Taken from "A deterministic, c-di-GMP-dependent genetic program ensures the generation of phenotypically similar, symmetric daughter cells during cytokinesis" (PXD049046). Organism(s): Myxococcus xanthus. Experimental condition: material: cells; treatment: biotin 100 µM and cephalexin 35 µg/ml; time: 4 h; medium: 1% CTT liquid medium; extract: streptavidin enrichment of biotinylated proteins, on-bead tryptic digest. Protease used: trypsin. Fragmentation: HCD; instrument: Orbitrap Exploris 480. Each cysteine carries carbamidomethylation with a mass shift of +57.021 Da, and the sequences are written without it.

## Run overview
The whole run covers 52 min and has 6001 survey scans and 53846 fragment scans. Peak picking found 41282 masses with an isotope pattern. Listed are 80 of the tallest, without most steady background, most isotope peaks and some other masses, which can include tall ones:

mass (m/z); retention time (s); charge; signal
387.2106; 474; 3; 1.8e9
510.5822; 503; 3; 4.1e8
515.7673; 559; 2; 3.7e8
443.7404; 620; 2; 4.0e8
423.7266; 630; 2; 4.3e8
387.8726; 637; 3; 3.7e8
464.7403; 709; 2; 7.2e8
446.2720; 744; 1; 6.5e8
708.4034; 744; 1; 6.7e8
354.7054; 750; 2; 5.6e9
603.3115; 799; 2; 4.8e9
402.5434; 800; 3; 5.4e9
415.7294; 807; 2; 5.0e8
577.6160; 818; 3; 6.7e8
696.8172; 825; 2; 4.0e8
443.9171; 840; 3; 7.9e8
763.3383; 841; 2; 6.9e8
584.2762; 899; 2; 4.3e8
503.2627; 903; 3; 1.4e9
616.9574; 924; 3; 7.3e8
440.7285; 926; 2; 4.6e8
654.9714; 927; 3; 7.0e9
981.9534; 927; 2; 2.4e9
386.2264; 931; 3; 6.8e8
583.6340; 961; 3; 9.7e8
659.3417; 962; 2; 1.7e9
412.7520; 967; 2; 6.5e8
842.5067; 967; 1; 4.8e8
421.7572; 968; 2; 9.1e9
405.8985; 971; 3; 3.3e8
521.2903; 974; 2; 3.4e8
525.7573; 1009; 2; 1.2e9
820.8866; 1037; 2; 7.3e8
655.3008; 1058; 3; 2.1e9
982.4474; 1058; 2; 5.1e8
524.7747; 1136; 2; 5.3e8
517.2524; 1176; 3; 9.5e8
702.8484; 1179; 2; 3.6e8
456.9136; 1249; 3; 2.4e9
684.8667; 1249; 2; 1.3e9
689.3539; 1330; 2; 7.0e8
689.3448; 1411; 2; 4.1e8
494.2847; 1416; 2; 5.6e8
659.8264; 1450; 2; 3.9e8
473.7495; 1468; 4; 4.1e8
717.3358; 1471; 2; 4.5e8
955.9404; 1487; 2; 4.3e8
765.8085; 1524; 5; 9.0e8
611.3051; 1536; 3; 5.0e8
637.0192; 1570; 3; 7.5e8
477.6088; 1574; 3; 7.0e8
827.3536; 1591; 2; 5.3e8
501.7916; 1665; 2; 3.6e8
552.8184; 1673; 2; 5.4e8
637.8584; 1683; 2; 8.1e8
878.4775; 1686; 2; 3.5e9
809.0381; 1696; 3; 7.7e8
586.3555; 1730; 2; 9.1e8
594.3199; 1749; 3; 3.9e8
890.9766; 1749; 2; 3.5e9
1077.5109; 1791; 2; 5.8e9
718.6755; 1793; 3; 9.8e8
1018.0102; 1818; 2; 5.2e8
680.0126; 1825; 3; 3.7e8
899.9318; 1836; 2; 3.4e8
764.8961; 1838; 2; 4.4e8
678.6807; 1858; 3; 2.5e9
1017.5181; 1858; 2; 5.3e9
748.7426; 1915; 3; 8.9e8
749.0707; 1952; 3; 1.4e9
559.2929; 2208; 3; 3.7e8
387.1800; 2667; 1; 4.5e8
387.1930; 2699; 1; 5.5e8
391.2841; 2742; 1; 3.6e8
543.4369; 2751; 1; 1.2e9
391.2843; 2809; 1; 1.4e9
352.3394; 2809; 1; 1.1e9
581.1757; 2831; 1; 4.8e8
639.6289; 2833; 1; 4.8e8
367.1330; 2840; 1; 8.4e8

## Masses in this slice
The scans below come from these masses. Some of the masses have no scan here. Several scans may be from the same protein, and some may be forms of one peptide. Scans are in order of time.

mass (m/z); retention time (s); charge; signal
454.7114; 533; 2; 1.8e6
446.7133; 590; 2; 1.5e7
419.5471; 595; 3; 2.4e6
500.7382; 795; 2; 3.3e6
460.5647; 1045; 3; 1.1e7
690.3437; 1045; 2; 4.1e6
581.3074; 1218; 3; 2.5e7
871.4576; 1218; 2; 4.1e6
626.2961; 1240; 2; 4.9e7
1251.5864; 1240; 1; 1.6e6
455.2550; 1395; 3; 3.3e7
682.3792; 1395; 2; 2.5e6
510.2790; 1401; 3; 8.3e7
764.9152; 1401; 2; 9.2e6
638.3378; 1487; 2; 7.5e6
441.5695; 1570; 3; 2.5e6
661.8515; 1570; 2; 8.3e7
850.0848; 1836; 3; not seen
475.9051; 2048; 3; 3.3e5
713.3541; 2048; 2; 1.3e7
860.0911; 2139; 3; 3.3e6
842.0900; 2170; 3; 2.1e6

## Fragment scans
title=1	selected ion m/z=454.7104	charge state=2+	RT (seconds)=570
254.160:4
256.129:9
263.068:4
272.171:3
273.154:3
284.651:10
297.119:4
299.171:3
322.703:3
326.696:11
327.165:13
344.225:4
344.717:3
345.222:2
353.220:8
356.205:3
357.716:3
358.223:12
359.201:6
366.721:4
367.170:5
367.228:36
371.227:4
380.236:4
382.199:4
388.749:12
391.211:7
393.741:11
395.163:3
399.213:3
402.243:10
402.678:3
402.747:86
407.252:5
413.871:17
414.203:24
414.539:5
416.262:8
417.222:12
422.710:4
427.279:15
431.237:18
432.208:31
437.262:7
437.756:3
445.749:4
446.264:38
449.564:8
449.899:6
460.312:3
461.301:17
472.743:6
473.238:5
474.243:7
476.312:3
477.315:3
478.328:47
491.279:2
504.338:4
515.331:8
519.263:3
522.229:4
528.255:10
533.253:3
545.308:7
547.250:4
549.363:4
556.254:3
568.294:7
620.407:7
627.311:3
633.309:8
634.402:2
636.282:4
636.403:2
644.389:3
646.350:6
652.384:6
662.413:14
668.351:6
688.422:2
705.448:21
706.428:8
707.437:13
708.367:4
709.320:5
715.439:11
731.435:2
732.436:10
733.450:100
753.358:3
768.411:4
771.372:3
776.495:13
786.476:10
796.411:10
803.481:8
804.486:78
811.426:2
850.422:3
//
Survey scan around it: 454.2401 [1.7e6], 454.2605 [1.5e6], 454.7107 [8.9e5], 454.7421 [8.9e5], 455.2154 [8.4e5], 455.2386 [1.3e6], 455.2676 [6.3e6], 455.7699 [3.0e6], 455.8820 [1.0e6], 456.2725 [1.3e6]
Hits:
1. M[+15.9949]DTSVSPR (prob. 90%)
From: exoribonuclease II (MXAN_0024, Q1DGB6)
Identified fragments: {"y5": 545.308, "y6": 646.350, "y3": 359.201, "b2": 263.068, "parent-CH4SO²⁺": 422.710, "y2-H2O": 254.160, "y5²⁺": 273.154, "y2": 272.171}

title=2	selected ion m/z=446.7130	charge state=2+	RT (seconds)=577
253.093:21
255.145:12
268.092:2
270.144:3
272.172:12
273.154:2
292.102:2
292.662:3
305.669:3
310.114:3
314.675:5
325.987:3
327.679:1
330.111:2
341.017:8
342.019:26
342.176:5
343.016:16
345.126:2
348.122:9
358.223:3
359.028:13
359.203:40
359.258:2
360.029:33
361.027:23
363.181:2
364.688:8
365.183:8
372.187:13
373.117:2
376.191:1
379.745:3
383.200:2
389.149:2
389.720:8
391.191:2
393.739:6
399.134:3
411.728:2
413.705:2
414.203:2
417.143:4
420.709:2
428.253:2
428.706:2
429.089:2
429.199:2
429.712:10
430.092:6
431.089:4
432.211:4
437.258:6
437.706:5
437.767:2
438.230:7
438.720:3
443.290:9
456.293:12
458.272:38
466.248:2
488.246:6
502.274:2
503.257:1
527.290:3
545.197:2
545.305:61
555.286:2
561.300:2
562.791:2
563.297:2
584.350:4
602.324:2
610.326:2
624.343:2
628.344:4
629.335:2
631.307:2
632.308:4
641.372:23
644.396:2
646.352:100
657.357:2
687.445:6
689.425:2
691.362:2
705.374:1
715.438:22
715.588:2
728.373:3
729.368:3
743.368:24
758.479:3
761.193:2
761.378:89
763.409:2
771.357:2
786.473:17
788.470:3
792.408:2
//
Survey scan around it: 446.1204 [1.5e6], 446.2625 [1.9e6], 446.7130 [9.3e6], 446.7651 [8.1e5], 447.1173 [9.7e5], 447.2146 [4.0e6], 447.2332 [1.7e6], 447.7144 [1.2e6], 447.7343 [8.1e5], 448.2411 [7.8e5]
Against scan 1, the neutral mass is about 15.99 Da lighter. Shared peaks include that scan's y2, y3, y5, y5²⁺ and y6.
Hits:
1. MDTSVSPR (prob. 99%)
From: exoribonuclease II (MXAN_0024, Q1DGB6)
Identified fragments: {"y6": 646.352, "y7": 761.378, "y5": 545.305, "y3": 359.203, "y4": 458.272, "y7-H2O": 743.368, "y7-H2O²⁺": 372.187, "y2-NH3": 255.145, "y2": 272.172, "b3": 348.122, "y6-H2O²⁺": 314.675, "y3-NH3": 342.176, "parent-H2O²⁺": 437.706, "y6-H2O": 628.344, "b4-H2O": 417.143, "y5-H2O": 527.290, "y5²⁺": 273.154, "b3-H2O": 330.111}
Likely co-fragmented peptide: DHGQPLAR, 2+, precursor 447.23. Ions: b2 253.093, b3 310.114, y4 456.293, y5 584.350, y6 641.372

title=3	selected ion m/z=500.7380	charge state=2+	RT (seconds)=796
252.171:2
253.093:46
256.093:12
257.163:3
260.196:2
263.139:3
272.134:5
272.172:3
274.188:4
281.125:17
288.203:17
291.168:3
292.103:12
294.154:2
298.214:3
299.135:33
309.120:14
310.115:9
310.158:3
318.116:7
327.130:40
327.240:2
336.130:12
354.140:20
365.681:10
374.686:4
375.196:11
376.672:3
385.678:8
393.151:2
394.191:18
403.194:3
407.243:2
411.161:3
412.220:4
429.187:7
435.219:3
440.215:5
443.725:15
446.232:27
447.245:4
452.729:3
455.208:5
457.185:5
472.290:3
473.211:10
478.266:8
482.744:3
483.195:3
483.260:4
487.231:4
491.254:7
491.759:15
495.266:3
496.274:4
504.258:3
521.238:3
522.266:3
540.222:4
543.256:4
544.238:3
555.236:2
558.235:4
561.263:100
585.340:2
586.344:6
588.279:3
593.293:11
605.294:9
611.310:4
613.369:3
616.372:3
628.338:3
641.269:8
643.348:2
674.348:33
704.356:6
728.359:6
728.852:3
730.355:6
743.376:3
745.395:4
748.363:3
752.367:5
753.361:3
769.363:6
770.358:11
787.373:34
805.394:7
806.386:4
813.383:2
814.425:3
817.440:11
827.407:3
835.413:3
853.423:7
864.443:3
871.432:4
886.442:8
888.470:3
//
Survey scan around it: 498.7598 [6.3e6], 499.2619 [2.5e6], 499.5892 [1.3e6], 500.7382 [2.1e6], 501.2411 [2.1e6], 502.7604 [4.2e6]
Hits:
1. [-17.0265]-QGSALDAEAR (prob. 99%)
From: exoribonuclease II (MXAN_0024, Q1DGB6)
Identified fragments: {"y5": 561.263, "b4": 327.130, "a4": 299.135, "y6": 674.348, "y4": 446.232, "b4-H2O": 309.120, "b3": 256.093, "y3": 375.196, "y7-NH3": 728.359, "y5-H2O²⁺": 272.134, "b5": 440.215, "a5": 412.220, "y9-H2O": 871.432, "y7": 745.395, "y5-H2O": 543.256, "y5-NH3": 544.238, "b6": 555.236}

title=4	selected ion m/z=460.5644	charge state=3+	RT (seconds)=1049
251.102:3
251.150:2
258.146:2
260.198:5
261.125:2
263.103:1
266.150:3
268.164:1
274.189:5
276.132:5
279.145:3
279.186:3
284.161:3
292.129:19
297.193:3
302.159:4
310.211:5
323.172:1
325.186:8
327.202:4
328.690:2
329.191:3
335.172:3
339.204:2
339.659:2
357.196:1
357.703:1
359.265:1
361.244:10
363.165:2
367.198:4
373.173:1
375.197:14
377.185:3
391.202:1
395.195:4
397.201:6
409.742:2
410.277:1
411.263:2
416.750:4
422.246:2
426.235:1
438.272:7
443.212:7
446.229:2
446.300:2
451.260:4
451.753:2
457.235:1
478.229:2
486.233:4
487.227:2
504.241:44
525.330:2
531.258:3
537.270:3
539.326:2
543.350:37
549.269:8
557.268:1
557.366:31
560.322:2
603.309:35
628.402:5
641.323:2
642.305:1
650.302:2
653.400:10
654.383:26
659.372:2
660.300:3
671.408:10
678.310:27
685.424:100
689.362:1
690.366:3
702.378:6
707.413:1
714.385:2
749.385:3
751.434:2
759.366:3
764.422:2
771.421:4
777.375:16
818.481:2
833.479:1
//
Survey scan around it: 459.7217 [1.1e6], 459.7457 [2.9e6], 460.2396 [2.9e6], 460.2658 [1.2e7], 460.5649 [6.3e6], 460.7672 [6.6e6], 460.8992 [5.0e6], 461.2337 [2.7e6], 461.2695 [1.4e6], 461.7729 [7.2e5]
Hits:
1. KDFSAEVVEEAR (prob. 99%)
From: exoribonuclease II (MXAN_0024, Q1DGB6)
Identified fragments: {"y4": 504.241, "y5": 603.309, "b6": 678.310, "b7": 777.375, "y3": 375.197, "b5": 549.269, "y8-NH3²⁺": 443.212, "y6": 702.378, "y4-H2O": 486.233, "y5²⁺": 302.159, "b6-H2O": 660.300, "a7": 749.385, "b7-H2O": 759.366, "b5-H2O": 531.258, "b4": 478.229, "b6²⁺": 339.659, "b3": 391.202}

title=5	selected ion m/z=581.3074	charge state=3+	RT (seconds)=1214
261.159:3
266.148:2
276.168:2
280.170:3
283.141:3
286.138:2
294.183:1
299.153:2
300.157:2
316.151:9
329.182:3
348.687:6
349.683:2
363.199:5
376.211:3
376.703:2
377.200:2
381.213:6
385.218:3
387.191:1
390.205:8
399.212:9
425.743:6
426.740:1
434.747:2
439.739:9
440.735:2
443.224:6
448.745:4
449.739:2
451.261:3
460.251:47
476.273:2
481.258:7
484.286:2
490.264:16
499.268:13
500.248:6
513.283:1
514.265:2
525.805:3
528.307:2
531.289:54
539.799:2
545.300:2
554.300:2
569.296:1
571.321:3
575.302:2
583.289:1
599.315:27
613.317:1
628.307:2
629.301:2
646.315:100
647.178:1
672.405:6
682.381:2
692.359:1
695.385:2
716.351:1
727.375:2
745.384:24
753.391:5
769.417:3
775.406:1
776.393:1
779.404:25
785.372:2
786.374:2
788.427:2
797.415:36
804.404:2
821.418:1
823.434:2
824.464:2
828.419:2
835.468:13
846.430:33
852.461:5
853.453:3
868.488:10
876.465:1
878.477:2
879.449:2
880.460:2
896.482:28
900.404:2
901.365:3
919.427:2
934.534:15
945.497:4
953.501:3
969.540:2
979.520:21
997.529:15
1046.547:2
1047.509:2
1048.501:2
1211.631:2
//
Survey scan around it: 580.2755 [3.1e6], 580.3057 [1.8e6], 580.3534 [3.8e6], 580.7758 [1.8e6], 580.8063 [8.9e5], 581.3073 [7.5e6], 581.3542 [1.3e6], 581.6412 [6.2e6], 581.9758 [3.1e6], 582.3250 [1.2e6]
Hits:
1. DLRDVPTVTVDAPSTR (prob. 99%)
From: exoribonuclease II (MXAN_0024, Q1DGB6)
Identified fragments: {"y6": 646.315, "y5": 531.289, "y4": 460.251, "b7": 797.415, "y8": 846.430, "b8": 896.482, "b5": 599.315, "b7-H2O": 779.404, "y7": 745.384, "b9-H2O": 979.520, "b9-H2O²⁺": 490.264, "b9": 997.529, "b9²⁺": 499.268, "a8": 868.488, "b8-H2O²⁺": 439.739, "b7²⁺": 399.212, "int TVD": 316.151, "b7-H2O²⁺": 390.205, "b6²⁺": 348.687, "y4-NH3": 443.224, "b4": 500.248, "y3": 363.199, "y9": 945.497, "b8²⁺": 448.745, "b3": 385.218, "a7": 769.417, "a5": 571.321, "parent-H2O³⁺": 575.302, "b11": 1211.631, "a9": 969.540, "y6-H2O": 628.307, "b10-H2O²⁺": 539.799, "y5-NH3": 514.265, "int VDA": 286.138, "y7-H2O": 727.375, "int LRDV": 484.286, "b8-NH3 iso1": 880.460, "b8-H2O": 878.477, "y8-H2O": 828.419, "y2": 276.168, "b8-NH3": 879.449, "y5²⁺": 266.148, "y10": 1046.547, "b5²⁺": 300.157, "int PTVTVD": 613.317, "y5-H2O": 513.283}

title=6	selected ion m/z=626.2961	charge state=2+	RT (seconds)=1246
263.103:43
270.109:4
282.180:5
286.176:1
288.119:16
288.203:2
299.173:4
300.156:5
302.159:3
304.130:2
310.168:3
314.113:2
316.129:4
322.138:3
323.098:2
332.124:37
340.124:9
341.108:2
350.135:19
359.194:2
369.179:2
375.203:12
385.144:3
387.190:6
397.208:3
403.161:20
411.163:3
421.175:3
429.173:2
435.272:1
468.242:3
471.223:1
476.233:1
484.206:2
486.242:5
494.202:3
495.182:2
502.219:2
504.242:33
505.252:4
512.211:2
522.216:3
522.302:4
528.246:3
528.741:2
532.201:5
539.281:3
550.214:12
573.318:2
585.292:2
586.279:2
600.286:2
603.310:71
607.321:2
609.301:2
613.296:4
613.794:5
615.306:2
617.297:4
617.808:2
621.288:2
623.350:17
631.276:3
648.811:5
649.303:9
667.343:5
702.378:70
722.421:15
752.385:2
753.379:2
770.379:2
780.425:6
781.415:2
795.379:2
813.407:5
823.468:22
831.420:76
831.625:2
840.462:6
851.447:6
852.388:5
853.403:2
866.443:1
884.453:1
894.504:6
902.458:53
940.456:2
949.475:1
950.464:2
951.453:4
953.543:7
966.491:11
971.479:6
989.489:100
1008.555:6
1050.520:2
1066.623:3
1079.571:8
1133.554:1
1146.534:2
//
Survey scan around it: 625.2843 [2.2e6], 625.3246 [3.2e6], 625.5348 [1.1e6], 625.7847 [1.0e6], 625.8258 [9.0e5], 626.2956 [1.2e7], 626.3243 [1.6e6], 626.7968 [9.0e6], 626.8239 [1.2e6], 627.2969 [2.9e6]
Against scan 4, this peptide measures about 128.09 Da lighter. Shared peaks include scan 4's y4, y5, y5²⁺ and y6. Shifted by that mass: that scan's b3 to 263.103 (b2 here), b4 to 350.135 (b3 here), b5 to 421.175 (b4 here), b6 to 550.214 (b5 here).
Hits:
1. DFSAEVVEEAR (prob. 99%)
From: exoribonuclease II (MXAN_0024, Q1DGB6)
Identified fragments: {"y9": 989.489, "y7": 831.420, "y5": 603.310, "y6": 702.378, "y8": 902.458, "b2": 263.103, "b3-H2O": 332.124, "y4": 504.242, "b4-H2O": 403.161, "b3": 350.135, "int SAE": 288.119, "b5": 550.214, "y9-H2O": 971.479, "int SAEV": 387.190, "int AEV": 300.156, "y7-H2O": 813.407, "b5-H2O": 532.201, "y9-H2O²⁺": 486.242, "int SAE-H2O": 270.109, "parent-H2O²⁺": 617.297, "b4": 421.175, "a5": 522.216, "a3": 322.138, "b6-H2O": 631.276, "y5²⁺": 302.159, "y5-NH3": 586.279, "y8-H2O": 884.453}
Likely co-fragmented peptide: TALDALQAASYK, 2+, precursor 626.33. Ions: b3 286.176, y3 397.208, y4 468.242, y5 539.281, y6 667.343, y7 780.425, y9 966.491, y10 1079.571

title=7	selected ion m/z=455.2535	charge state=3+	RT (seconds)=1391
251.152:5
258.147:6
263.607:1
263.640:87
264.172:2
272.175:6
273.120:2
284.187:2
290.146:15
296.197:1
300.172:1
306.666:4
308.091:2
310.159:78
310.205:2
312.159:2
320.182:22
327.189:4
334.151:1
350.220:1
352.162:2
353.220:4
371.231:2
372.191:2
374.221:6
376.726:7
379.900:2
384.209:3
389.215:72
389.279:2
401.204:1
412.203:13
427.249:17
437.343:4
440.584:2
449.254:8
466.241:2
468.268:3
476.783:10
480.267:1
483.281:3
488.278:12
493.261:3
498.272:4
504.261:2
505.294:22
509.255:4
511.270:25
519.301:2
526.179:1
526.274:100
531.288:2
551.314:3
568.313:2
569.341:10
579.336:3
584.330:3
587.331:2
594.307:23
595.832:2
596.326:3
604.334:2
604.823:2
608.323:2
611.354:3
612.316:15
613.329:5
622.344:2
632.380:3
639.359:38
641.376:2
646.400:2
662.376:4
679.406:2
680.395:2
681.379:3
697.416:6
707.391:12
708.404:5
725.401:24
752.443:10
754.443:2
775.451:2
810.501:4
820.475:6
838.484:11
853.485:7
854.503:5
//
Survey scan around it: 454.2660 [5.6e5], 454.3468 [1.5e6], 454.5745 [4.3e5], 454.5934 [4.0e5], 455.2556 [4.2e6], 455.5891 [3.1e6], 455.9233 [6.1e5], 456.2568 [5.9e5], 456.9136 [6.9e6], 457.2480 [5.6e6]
Hits:
1. K[+226.0776]GVTLLHVDR (prob. 90%)
From: exoribonuclease II (MXAN_0024, Q1DGB6)
Identified fragments: {"y4": 526.274, "y4²⁺": 263.640, "y3": 389.215, "y5": 639.359, "b3": 511.270, "b5": 725.401, "b4-H2O": 594.307, "y9²⁺": 505.294, "y5²⁺": 320.182, "y7²⁺": 427.249, "y2": 290.146, "b4": 612.316, "b2": 412.203, "b5-H2O": 707.391, "b7²⁺": 488.278, "b6": 838.484, "y6": 752.443, "y8²⁺": 476.783, "parent-H2O³⁺": 449.254, "y7": 853.485, "y6²⁺": 376.726, "b6-H2O": 820.475, "int GVT": 258.147, "int LH": 251.152, "a1": 327.189, "b4²⁺": 306.666, "y8-NH3²⁺": 468.268, "a2": 384.209, "b3-H2O": 493.261, "int GVTL": 371.231, "y3-NH3": 372.191, "int HVD": 352.162, "y2-NH3": 273.120, "int LHV": 350.220}

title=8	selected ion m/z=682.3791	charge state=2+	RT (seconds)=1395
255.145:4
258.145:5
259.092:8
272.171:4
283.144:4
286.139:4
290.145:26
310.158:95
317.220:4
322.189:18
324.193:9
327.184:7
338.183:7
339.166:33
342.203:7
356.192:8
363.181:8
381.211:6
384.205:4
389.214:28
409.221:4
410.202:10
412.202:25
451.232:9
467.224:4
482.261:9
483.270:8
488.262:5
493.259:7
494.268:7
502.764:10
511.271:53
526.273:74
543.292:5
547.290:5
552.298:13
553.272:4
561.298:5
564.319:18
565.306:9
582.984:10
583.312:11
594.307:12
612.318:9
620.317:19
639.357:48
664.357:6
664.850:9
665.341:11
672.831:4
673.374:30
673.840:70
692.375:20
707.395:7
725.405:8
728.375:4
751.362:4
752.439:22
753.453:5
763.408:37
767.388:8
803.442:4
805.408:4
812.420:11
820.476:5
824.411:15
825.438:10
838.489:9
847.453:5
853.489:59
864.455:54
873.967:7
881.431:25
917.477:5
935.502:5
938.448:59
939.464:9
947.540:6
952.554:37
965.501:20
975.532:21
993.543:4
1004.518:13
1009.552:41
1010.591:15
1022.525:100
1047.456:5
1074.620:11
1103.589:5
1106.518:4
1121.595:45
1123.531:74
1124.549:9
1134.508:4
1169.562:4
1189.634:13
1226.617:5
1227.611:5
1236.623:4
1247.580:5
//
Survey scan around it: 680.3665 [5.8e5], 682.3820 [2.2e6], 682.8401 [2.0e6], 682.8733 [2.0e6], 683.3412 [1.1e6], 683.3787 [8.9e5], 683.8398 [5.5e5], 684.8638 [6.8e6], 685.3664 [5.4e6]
The same neutral mass as scan 7, in a different charge state and at about the same time. Recurring here: scan 7's b5, b6, y2, y3, y4, y5, y6 and y7.
Hits:
1. K[+226.0776]GVTLLHVDR (prob. 90%)
From: exoribonuclease II (MXAN_0024, Q1DGB6)
Identified fragments: {"y4": 526.273, "y7": 853.489, "b3": 511.271, "y5": 639.357, "y8": 952.554, "parent-H2O²⁺": 673.374, "y3": 389.214, "y2": 290.145, "b2": 412.202, "y6": 752.439, "b7": 975.532, "b9": 1189.634, "b4-H2O": 594.307, "b8": 1074.620, "b6": 838.489, "b4": 612.318, "b5": 725.405, "a3": 483.270, "a1": 327.184, "b5-H2O": 707.395, "b3-H2O": 493.259, "b6-H2O": 820.476, "int GVT": 258.145, "a2": 384.205}

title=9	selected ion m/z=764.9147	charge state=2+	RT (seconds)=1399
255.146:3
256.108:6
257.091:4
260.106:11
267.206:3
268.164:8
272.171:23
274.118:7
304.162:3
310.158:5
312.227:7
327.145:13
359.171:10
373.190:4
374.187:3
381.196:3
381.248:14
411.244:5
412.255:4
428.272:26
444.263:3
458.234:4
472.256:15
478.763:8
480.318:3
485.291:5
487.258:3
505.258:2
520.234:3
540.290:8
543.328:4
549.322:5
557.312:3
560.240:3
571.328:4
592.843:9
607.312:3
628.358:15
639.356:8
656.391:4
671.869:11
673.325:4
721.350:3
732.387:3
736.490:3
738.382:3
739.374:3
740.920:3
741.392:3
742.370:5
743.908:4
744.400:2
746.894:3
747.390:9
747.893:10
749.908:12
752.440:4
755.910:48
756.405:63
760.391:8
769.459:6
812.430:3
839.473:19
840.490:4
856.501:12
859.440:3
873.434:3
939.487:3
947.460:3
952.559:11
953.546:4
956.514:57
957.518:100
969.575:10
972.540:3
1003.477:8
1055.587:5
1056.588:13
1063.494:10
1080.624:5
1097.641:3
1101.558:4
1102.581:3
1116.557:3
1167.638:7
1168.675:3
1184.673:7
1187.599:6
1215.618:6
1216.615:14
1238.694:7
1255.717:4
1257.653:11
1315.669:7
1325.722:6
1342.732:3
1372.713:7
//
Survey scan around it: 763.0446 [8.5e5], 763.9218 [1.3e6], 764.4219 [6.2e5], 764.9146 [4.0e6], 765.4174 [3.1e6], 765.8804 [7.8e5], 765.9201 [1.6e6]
Hits:
1. WSASQLSLVERPR (prob. 99%)
From: exoribonuclease II (MXAN_0024, Q1DGB6)
Identified fragments: {"parent-NH3²⁺": 756.405, "parent-H2O²⁺": 755.910, "y3": 428.272, "y2": 272.171, "y7-NH3": 839.473, "y11²⁺": 628.358, "b3-H2O": 327.145, "y7": 856.501, "y8-NH3": 952.559, "y12²⁺": 671.869, "b11": 1257.653, "y8": 969.575, "y10²⁺": 592.843, "y5-NH3": 639.356, "y4-NH3": 540.290, "b2": 274.118, "y11-NH3": 1238.694, "y10-NH3": 1167.638, "y10": 1184.673, "y6": 769.459, "b2-H2O": 256.108, "y12-NH3": 1325.722, "y9²⁺": 549.322, "y9-NH3": 1080.624, "y3-NH3": 411.244, "y8²⁺": 485.291, "y6-NH3": 752.440, "y5": 656.391, "y11": 1255.717, "b6": 673.325, "b10": 1101.558, "y4": 557.312, "b8": 873.434, "y9": 1097.641, "y2-NH3": 255.146, "y12": 1342.732, "b5": 560.240}

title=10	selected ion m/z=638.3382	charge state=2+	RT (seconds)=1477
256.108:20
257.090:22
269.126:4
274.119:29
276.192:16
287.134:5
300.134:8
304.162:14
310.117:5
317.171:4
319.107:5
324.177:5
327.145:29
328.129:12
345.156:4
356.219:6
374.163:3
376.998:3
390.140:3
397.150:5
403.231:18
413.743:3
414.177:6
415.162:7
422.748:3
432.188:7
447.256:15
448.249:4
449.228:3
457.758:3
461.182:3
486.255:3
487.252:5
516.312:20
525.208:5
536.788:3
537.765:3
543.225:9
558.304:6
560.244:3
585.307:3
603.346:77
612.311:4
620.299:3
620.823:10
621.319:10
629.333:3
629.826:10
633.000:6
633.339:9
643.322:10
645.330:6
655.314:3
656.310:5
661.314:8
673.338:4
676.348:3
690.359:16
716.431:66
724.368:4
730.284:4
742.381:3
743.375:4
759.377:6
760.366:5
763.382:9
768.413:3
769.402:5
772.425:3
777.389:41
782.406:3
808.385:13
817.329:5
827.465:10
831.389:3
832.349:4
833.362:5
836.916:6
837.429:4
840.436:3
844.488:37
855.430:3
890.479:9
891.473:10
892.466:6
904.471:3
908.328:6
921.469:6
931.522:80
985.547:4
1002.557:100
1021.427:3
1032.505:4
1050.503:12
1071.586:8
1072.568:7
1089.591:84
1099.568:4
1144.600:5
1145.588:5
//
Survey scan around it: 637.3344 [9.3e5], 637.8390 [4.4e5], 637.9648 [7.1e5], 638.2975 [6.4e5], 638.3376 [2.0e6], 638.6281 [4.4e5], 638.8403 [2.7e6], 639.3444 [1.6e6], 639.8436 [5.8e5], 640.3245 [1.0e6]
Compared with scan 9, this peptide measures about 253.15 Da lighter. Recurring here: scan 9's b2 and b5. Moved by the same mass: scan 9's y4 to 304.162 (y2 here), y5 to 403.231 (y3 here), y6 to 516.312 (y4 here), y7 to 603.346 (y5 here), y8 to 716.431 (y6 here).
Hits:
1. WSASQLSLVER (prob. 99%)
From: exoribonuclease II (MXAN_0024, Q1DGB6)
Identified fragments: {"y9": 1002.557, "y10": 1089.591, "y8": 931.522, "y5": 603.346, "y6": 716.431, "y7": 844.488, "b2": 274.119, "b3-H2O": 327.145, "y4": 516.312, "b2-H2O": 256.108, "y3": 403.231, "y2": 304.162, "y7-NH3": 827.465, "parent-NH3²⁺": 629.826, "b5-NH3": 543.225, "y10-H2O": 1071.586, "b4": 432.188, "y10-NH3": 1072.568, "b4-H2O": 414.177, "b6-NH3": 656.310, "y2-NH3": 287.134, "b7": 760.366, "b3": 345.156, "parent-H2O²⁺": 629.333, "b6-H2O": 655.314, "y10-NH3²⁺": 536.788, "y7²⁺": 422.748, "b5": 560.244, "y7-H2O²⁺": 413.743, "b8-H2O": 855.430}

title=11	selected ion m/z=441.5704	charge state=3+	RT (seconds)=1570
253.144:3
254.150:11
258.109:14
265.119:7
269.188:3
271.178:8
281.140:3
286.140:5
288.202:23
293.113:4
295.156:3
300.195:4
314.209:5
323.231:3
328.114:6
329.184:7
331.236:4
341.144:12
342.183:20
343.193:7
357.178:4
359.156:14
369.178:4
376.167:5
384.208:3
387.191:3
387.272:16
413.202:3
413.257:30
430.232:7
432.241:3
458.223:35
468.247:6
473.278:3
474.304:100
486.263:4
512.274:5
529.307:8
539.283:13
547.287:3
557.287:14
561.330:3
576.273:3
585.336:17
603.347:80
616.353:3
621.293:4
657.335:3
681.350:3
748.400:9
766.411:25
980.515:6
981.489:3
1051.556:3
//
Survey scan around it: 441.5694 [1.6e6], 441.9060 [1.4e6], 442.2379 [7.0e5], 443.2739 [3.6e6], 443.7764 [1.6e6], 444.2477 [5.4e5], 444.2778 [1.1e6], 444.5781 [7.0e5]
Hits:
1. VTAADVYESVIR (prob. 99%)
From: exoribonuclease II (MXAN_0024, Q1DGB6)
Identified fragments: {"y4": 474.304, "y5": 603.347, "b5": 458.223, "y6": 766.411, "y2": 288.202, "y5-H2O": 585.336, "y3": 387.272, "b6": 557.287, "int TAAD": 359.156, "int AAD": 258.109, "b6-H2O": 539.283, "b3-H2O": 254.150, "y6-H2O": 748.400, "y2-NH3": 271.178, "int YE-CO": 265.119, "b4": 343.193, "a5": 430.232, "y8": 980.515, "int ADV": 286.140, "int AADV": 357.178, "int YE": 293.113, "int SVI": 300.195, "y9": 1051.556}

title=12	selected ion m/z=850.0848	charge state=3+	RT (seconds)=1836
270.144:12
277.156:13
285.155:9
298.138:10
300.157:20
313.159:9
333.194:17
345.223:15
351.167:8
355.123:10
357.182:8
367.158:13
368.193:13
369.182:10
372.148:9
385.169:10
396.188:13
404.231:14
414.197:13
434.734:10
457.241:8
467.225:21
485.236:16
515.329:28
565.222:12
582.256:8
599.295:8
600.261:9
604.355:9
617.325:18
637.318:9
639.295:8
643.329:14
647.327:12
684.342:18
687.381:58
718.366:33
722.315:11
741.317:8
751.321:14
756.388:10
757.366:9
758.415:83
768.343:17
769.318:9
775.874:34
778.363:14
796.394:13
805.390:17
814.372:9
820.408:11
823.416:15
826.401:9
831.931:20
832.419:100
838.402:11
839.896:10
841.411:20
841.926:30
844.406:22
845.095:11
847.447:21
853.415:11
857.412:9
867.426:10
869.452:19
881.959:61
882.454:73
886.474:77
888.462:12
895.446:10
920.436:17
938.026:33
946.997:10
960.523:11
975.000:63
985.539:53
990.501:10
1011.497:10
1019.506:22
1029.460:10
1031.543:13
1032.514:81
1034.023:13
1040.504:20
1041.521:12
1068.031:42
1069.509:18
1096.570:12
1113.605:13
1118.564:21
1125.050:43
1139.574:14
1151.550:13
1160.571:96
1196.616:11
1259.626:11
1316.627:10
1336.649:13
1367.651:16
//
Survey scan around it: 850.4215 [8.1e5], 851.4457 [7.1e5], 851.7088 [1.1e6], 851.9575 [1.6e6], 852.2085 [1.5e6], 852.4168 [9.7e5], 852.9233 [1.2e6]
Hits: unassigned

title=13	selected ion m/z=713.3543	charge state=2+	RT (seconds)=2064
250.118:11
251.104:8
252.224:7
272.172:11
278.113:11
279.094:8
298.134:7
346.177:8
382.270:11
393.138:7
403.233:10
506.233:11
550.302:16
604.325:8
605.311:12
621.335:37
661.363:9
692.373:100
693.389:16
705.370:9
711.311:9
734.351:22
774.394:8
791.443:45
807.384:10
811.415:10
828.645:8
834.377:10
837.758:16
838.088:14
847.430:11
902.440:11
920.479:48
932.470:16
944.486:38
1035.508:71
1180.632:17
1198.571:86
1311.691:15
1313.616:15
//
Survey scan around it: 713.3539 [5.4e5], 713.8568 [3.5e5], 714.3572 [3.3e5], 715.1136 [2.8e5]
Hits:
1. LNYDEVAAFLDR (prob. 99%)
From: exoribonuclease II (MXAN_0024, Q1DGB6)
Identified fragments: {"y6": 692.373, "y10": 1198.571, "y9": 1035.508, "y8": 920.479, "y7": 791.443, "y5": 621.335, "y4": 550.302, "int NY-CO": 250.118, "b4": 506.233, "int NY": 278.113, "y3": 403.233, "int NYD": 393.138}
Likely co-fragmented peptide: VVPHAFEEPKYFEGCLPIEVMAER, 4+, precursor 712.60. Ions: y5 605.311, y6 734.351, y7 847.430, y8 944.486

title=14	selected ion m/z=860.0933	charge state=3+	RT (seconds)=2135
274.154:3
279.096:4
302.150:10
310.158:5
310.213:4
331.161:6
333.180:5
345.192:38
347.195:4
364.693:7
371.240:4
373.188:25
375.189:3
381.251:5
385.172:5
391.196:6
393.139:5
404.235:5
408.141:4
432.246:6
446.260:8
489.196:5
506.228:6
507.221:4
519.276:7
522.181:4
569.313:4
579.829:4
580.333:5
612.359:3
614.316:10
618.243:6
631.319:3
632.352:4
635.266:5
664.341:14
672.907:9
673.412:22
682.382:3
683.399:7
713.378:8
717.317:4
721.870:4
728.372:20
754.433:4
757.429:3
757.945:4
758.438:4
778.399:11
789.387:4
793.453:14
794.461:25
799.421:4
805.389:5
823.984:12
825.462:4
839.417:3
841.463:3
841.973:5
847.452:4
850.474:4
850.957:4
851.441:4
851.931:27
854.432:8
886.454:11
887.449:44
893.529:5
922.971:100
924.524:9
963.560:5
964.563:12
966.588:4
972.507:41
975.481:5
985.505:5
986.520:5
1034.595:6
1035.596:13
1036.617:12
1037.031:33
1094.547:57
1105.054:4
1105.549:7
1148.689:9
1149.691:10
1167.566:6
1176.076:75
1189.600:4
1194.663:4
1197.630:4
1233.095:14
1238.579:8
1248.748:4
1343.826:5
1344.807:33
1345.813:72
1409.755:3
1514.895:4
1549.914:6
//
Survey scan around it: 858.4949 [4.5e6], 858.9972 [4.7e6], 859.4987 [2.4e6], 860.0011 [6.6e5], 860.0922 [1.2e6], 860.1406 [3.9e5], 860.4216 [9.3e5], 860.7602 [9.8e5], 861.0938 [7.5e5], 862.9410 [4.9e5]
Hits:
1. LNYDEVAAFLDRGEVSAPMEPVR (prob. 99%)
From: exoribonuclease II (MXAN_0024, Q1DGB6)
Identified fragments: {"y17²⁺": 922.971, "y21²⁺": 1176.076, "y20²⁺": 1094.547, "y16²⁺": 887.449, "y18²⁺": 972.507, "y19²⁺": 1037.031, "y15²⁺": 851.931, "b3-H2O": 373.188, "y6": 728.372, "y22²⁺": 1233.095, "y12²⁺": 664.341, "y8": 886.454, "y14²⁺": 778.399, "parent-NH3³⁺": 854.432, "y6²⁺": 364.693, "b3": 391.196, "b5-NH3": 618.243, "y21-NH3²⁺": 1167.566, "b4": 506.228, "y9": 985.505, "b5": 635.266, "b4-NH3": 489.196, "int NYD": 393.139, "int YD": 279.096, "y13²⁺": 721.870, "y7": 799.421, "y3": 371.240, "int NYDE": 522.181, "b6-NH3": 717.317, "int YDE": 408.141, "y5": 631.319}
Likely co-fragmented peptide: APGFPVLAAVPHIIEGK, 2+, precursor 858.49. Ions: y3 333.180, y4 446.260, y7 793.453, y9 963.560, y10 1034.595

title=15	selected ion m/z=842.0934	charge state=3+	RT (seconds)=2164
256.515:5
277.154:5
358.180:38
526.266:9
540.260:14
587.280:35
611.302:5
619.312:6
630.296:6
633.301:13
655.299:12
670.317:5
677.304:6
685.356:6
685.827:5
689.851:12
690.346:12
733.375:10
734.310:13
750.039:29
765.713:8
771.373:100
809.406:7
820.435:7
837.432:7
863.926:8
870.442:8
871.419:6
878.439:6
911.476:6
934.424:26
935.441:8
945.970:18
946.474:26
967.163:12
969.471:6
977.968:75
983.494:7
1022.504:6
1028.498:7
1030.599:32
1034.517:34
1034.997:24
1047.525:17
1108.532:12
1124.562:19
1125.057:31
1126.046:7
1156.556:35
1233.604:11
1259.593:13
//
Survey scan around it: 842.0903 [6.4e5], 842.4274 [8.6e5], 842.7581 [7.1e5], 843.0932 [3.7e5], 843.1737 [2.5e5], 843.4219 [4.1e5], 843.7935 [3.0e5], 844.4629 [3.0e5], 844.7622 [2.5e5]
Hits:
1. VLPM[+15.9949]LPEALSSHWLSLM[+15.9949]PGEER (prob. 90%)
From: exoribonuclease II (MXAN_0024, Q1DGB6)
Identified fragments: {"y20³⁺": 771.373, "y17²⁺": 977.968, "int LPM[+15.9949]": 358.180, "y20²⁺": 1156.556, "y5": 587.280, "y18²⁺": 1034.517, "y20-CH4SO²⁺ iso1": 1125.057, "y17-CH4SO²⁺ iso1": 946.474, "y8": 934.424, "y20-CH4SO²⁺": 1124.562, "y17-CH4SO²⁺": 945.970, "y9": 1047.525, "y6": 734.310, "y10": 1233.604, "y11-NH3²⁺": 677.304, "y17-NH3²⁺": 969.471, "y6-CH4SO": 670.317, "y11²⁺": 685.827}

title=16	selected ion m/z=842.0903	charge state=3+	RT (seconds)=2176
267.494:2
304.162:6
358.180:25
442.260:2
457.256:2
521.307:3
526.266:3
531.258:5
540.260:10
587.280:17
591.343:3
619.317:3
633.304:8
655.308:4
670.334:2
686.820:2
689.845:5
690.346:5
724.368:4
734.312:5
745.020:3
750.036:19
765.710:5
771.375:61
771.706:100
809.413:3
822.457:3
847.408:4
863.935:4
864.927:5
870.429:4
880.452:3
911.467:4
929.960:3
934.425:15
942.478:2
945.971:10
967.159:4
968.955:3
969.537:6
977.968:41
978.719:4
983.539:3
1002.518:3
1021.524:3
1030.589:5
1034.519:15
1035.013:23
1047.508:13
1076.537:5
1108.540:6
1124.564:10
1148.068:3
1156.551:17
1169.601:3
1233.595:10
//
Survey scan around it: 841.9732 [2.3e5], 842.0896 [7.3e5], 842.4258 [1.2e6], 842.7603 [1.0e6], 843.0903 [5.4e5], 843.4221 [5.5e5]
The same precursor as scan 15 and at about the same time. Shared peaks include that scan's y6, y8, y9, y10, y17²⁺, y18²⁺, y20²⁺ and y20³⁺.
Hits:
1. VLPM[+15.9949]LPEALSSHWLSLM[+15.9949]PGEER (prob. 99%)
From: exoribonuclease II (MXAN_0024, Q1DGB6)
Identified fragments: {"y20³⁺ iso1": 771.706, "y20³⁺": 771.375, "y17²⁺": 977.968, "int LPM[+15.9949]": 358.180, "y18²⁺ iso1": 1035.013, "y5": 587.280, "y20²⁺": 1156.551, "y8": 934.425, "y18²⁺": 1034.519, "y9": 1047.508, "y17-CH4SO²⁺": 945.971, "y10": 1233.595, "y20-CH4SO²⁺": 1124.564, "y2": 304.162, "y15²⁺": 864.927, "y6": 734.312, "y7": 847.408, "y8-CH4SO": 870.429, "y17-H2O²⁺": 968.955, "y18-CH4SO²⁺": 1002.518, "y10-CH4SO": 1169.601, "b4": 457.256}

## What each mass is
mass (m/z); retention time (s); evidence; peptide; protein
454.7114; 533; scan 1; M[+15.9949]DTSVSPR; exoribonuclease II (Q1DGB6)
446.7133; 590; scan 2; MDTSVSPR; exoribonuclease II (Q1DGB6)
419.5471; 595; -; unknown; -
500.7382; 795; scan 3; [-17.0265]-QGSALDAEAR; exoribonuclease II (Q1DGB6)
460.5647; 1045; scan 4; KDFSAEVVEEAR; exoribonuclease II (Q1DGB6)
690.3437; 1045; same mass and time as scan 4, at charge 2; KDFSAEVVEEAR; exoribonuclease II (Q1DGB6)
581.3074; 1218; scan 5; DLRDVPTVTVDAPSTR; exoribonuclease II (Q1DGB6)
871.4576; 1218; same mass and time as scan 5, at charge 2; DLRDVPTVTVDAPSTR; exoribonuclease II (Q1DGB6)
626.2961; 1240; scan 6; DFSAEVVEEAR; exoribonuclease II (Q1DGB6)
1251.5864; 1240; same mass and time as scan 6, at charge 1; DFSAEVVEEAR; exoribonuclease II (Q1DGB6)
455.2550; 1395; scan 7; K[+226.0776]GVTLLHVDR; exoribonuclease II (Q1DGB6)
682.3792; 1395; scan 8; K[+226.0776]GVTLLHVDR; exoribonuclease II (Q1DGB6)
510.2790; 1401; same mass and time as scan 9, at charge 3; WSASQLSLVERPR; exoribonuclease II (Q1DGB6)
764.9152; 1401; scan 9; WSASQLSLVERPR; exoribonuclease II (Q1DGB6)
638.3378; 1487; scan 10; WSASQLSLVER; exoribonuclease II (Q1DGB6)
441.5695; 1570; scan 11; VTAADVYESVIR; exoribonuclease II (Q1DGB6)
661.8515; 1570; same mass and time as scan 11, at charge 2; VTAADVYESVIR; exoribonuclease II (Q1DGB6)
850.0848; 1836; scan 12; unknown; -
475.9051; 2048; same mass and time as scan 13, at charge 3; LNYDEVAAFLDR; exoribonuclease II (Q1DGB6)
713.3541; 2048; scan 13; LNYDEVAAFLDR; exoribonuclease II (Q1DGB6)
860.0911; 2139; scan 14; LNYDEVAAFLDRGEVSAPMEPVR; exoribonuclease II (Q1DGB6)
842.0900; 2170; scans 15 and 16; VLPM[+15.9949]LPEALSSHWLSLM[+15.9949]PGEER; exoribonuclease II (Q1DGB6)

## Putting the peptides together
- Scans 1, 2, 3, 4, 5, 6, 7, 8, 9, 10, 11, 13, 14, 15 and 16: 12 peptides of exoribonuclease II (MXAN_0024, Q1DGB6). These scans cover residues 1-8, 65-77, 88-97, 153-164, 178-193, 225-234, 246-267, 282-293 and 298-320 of its 631 residues.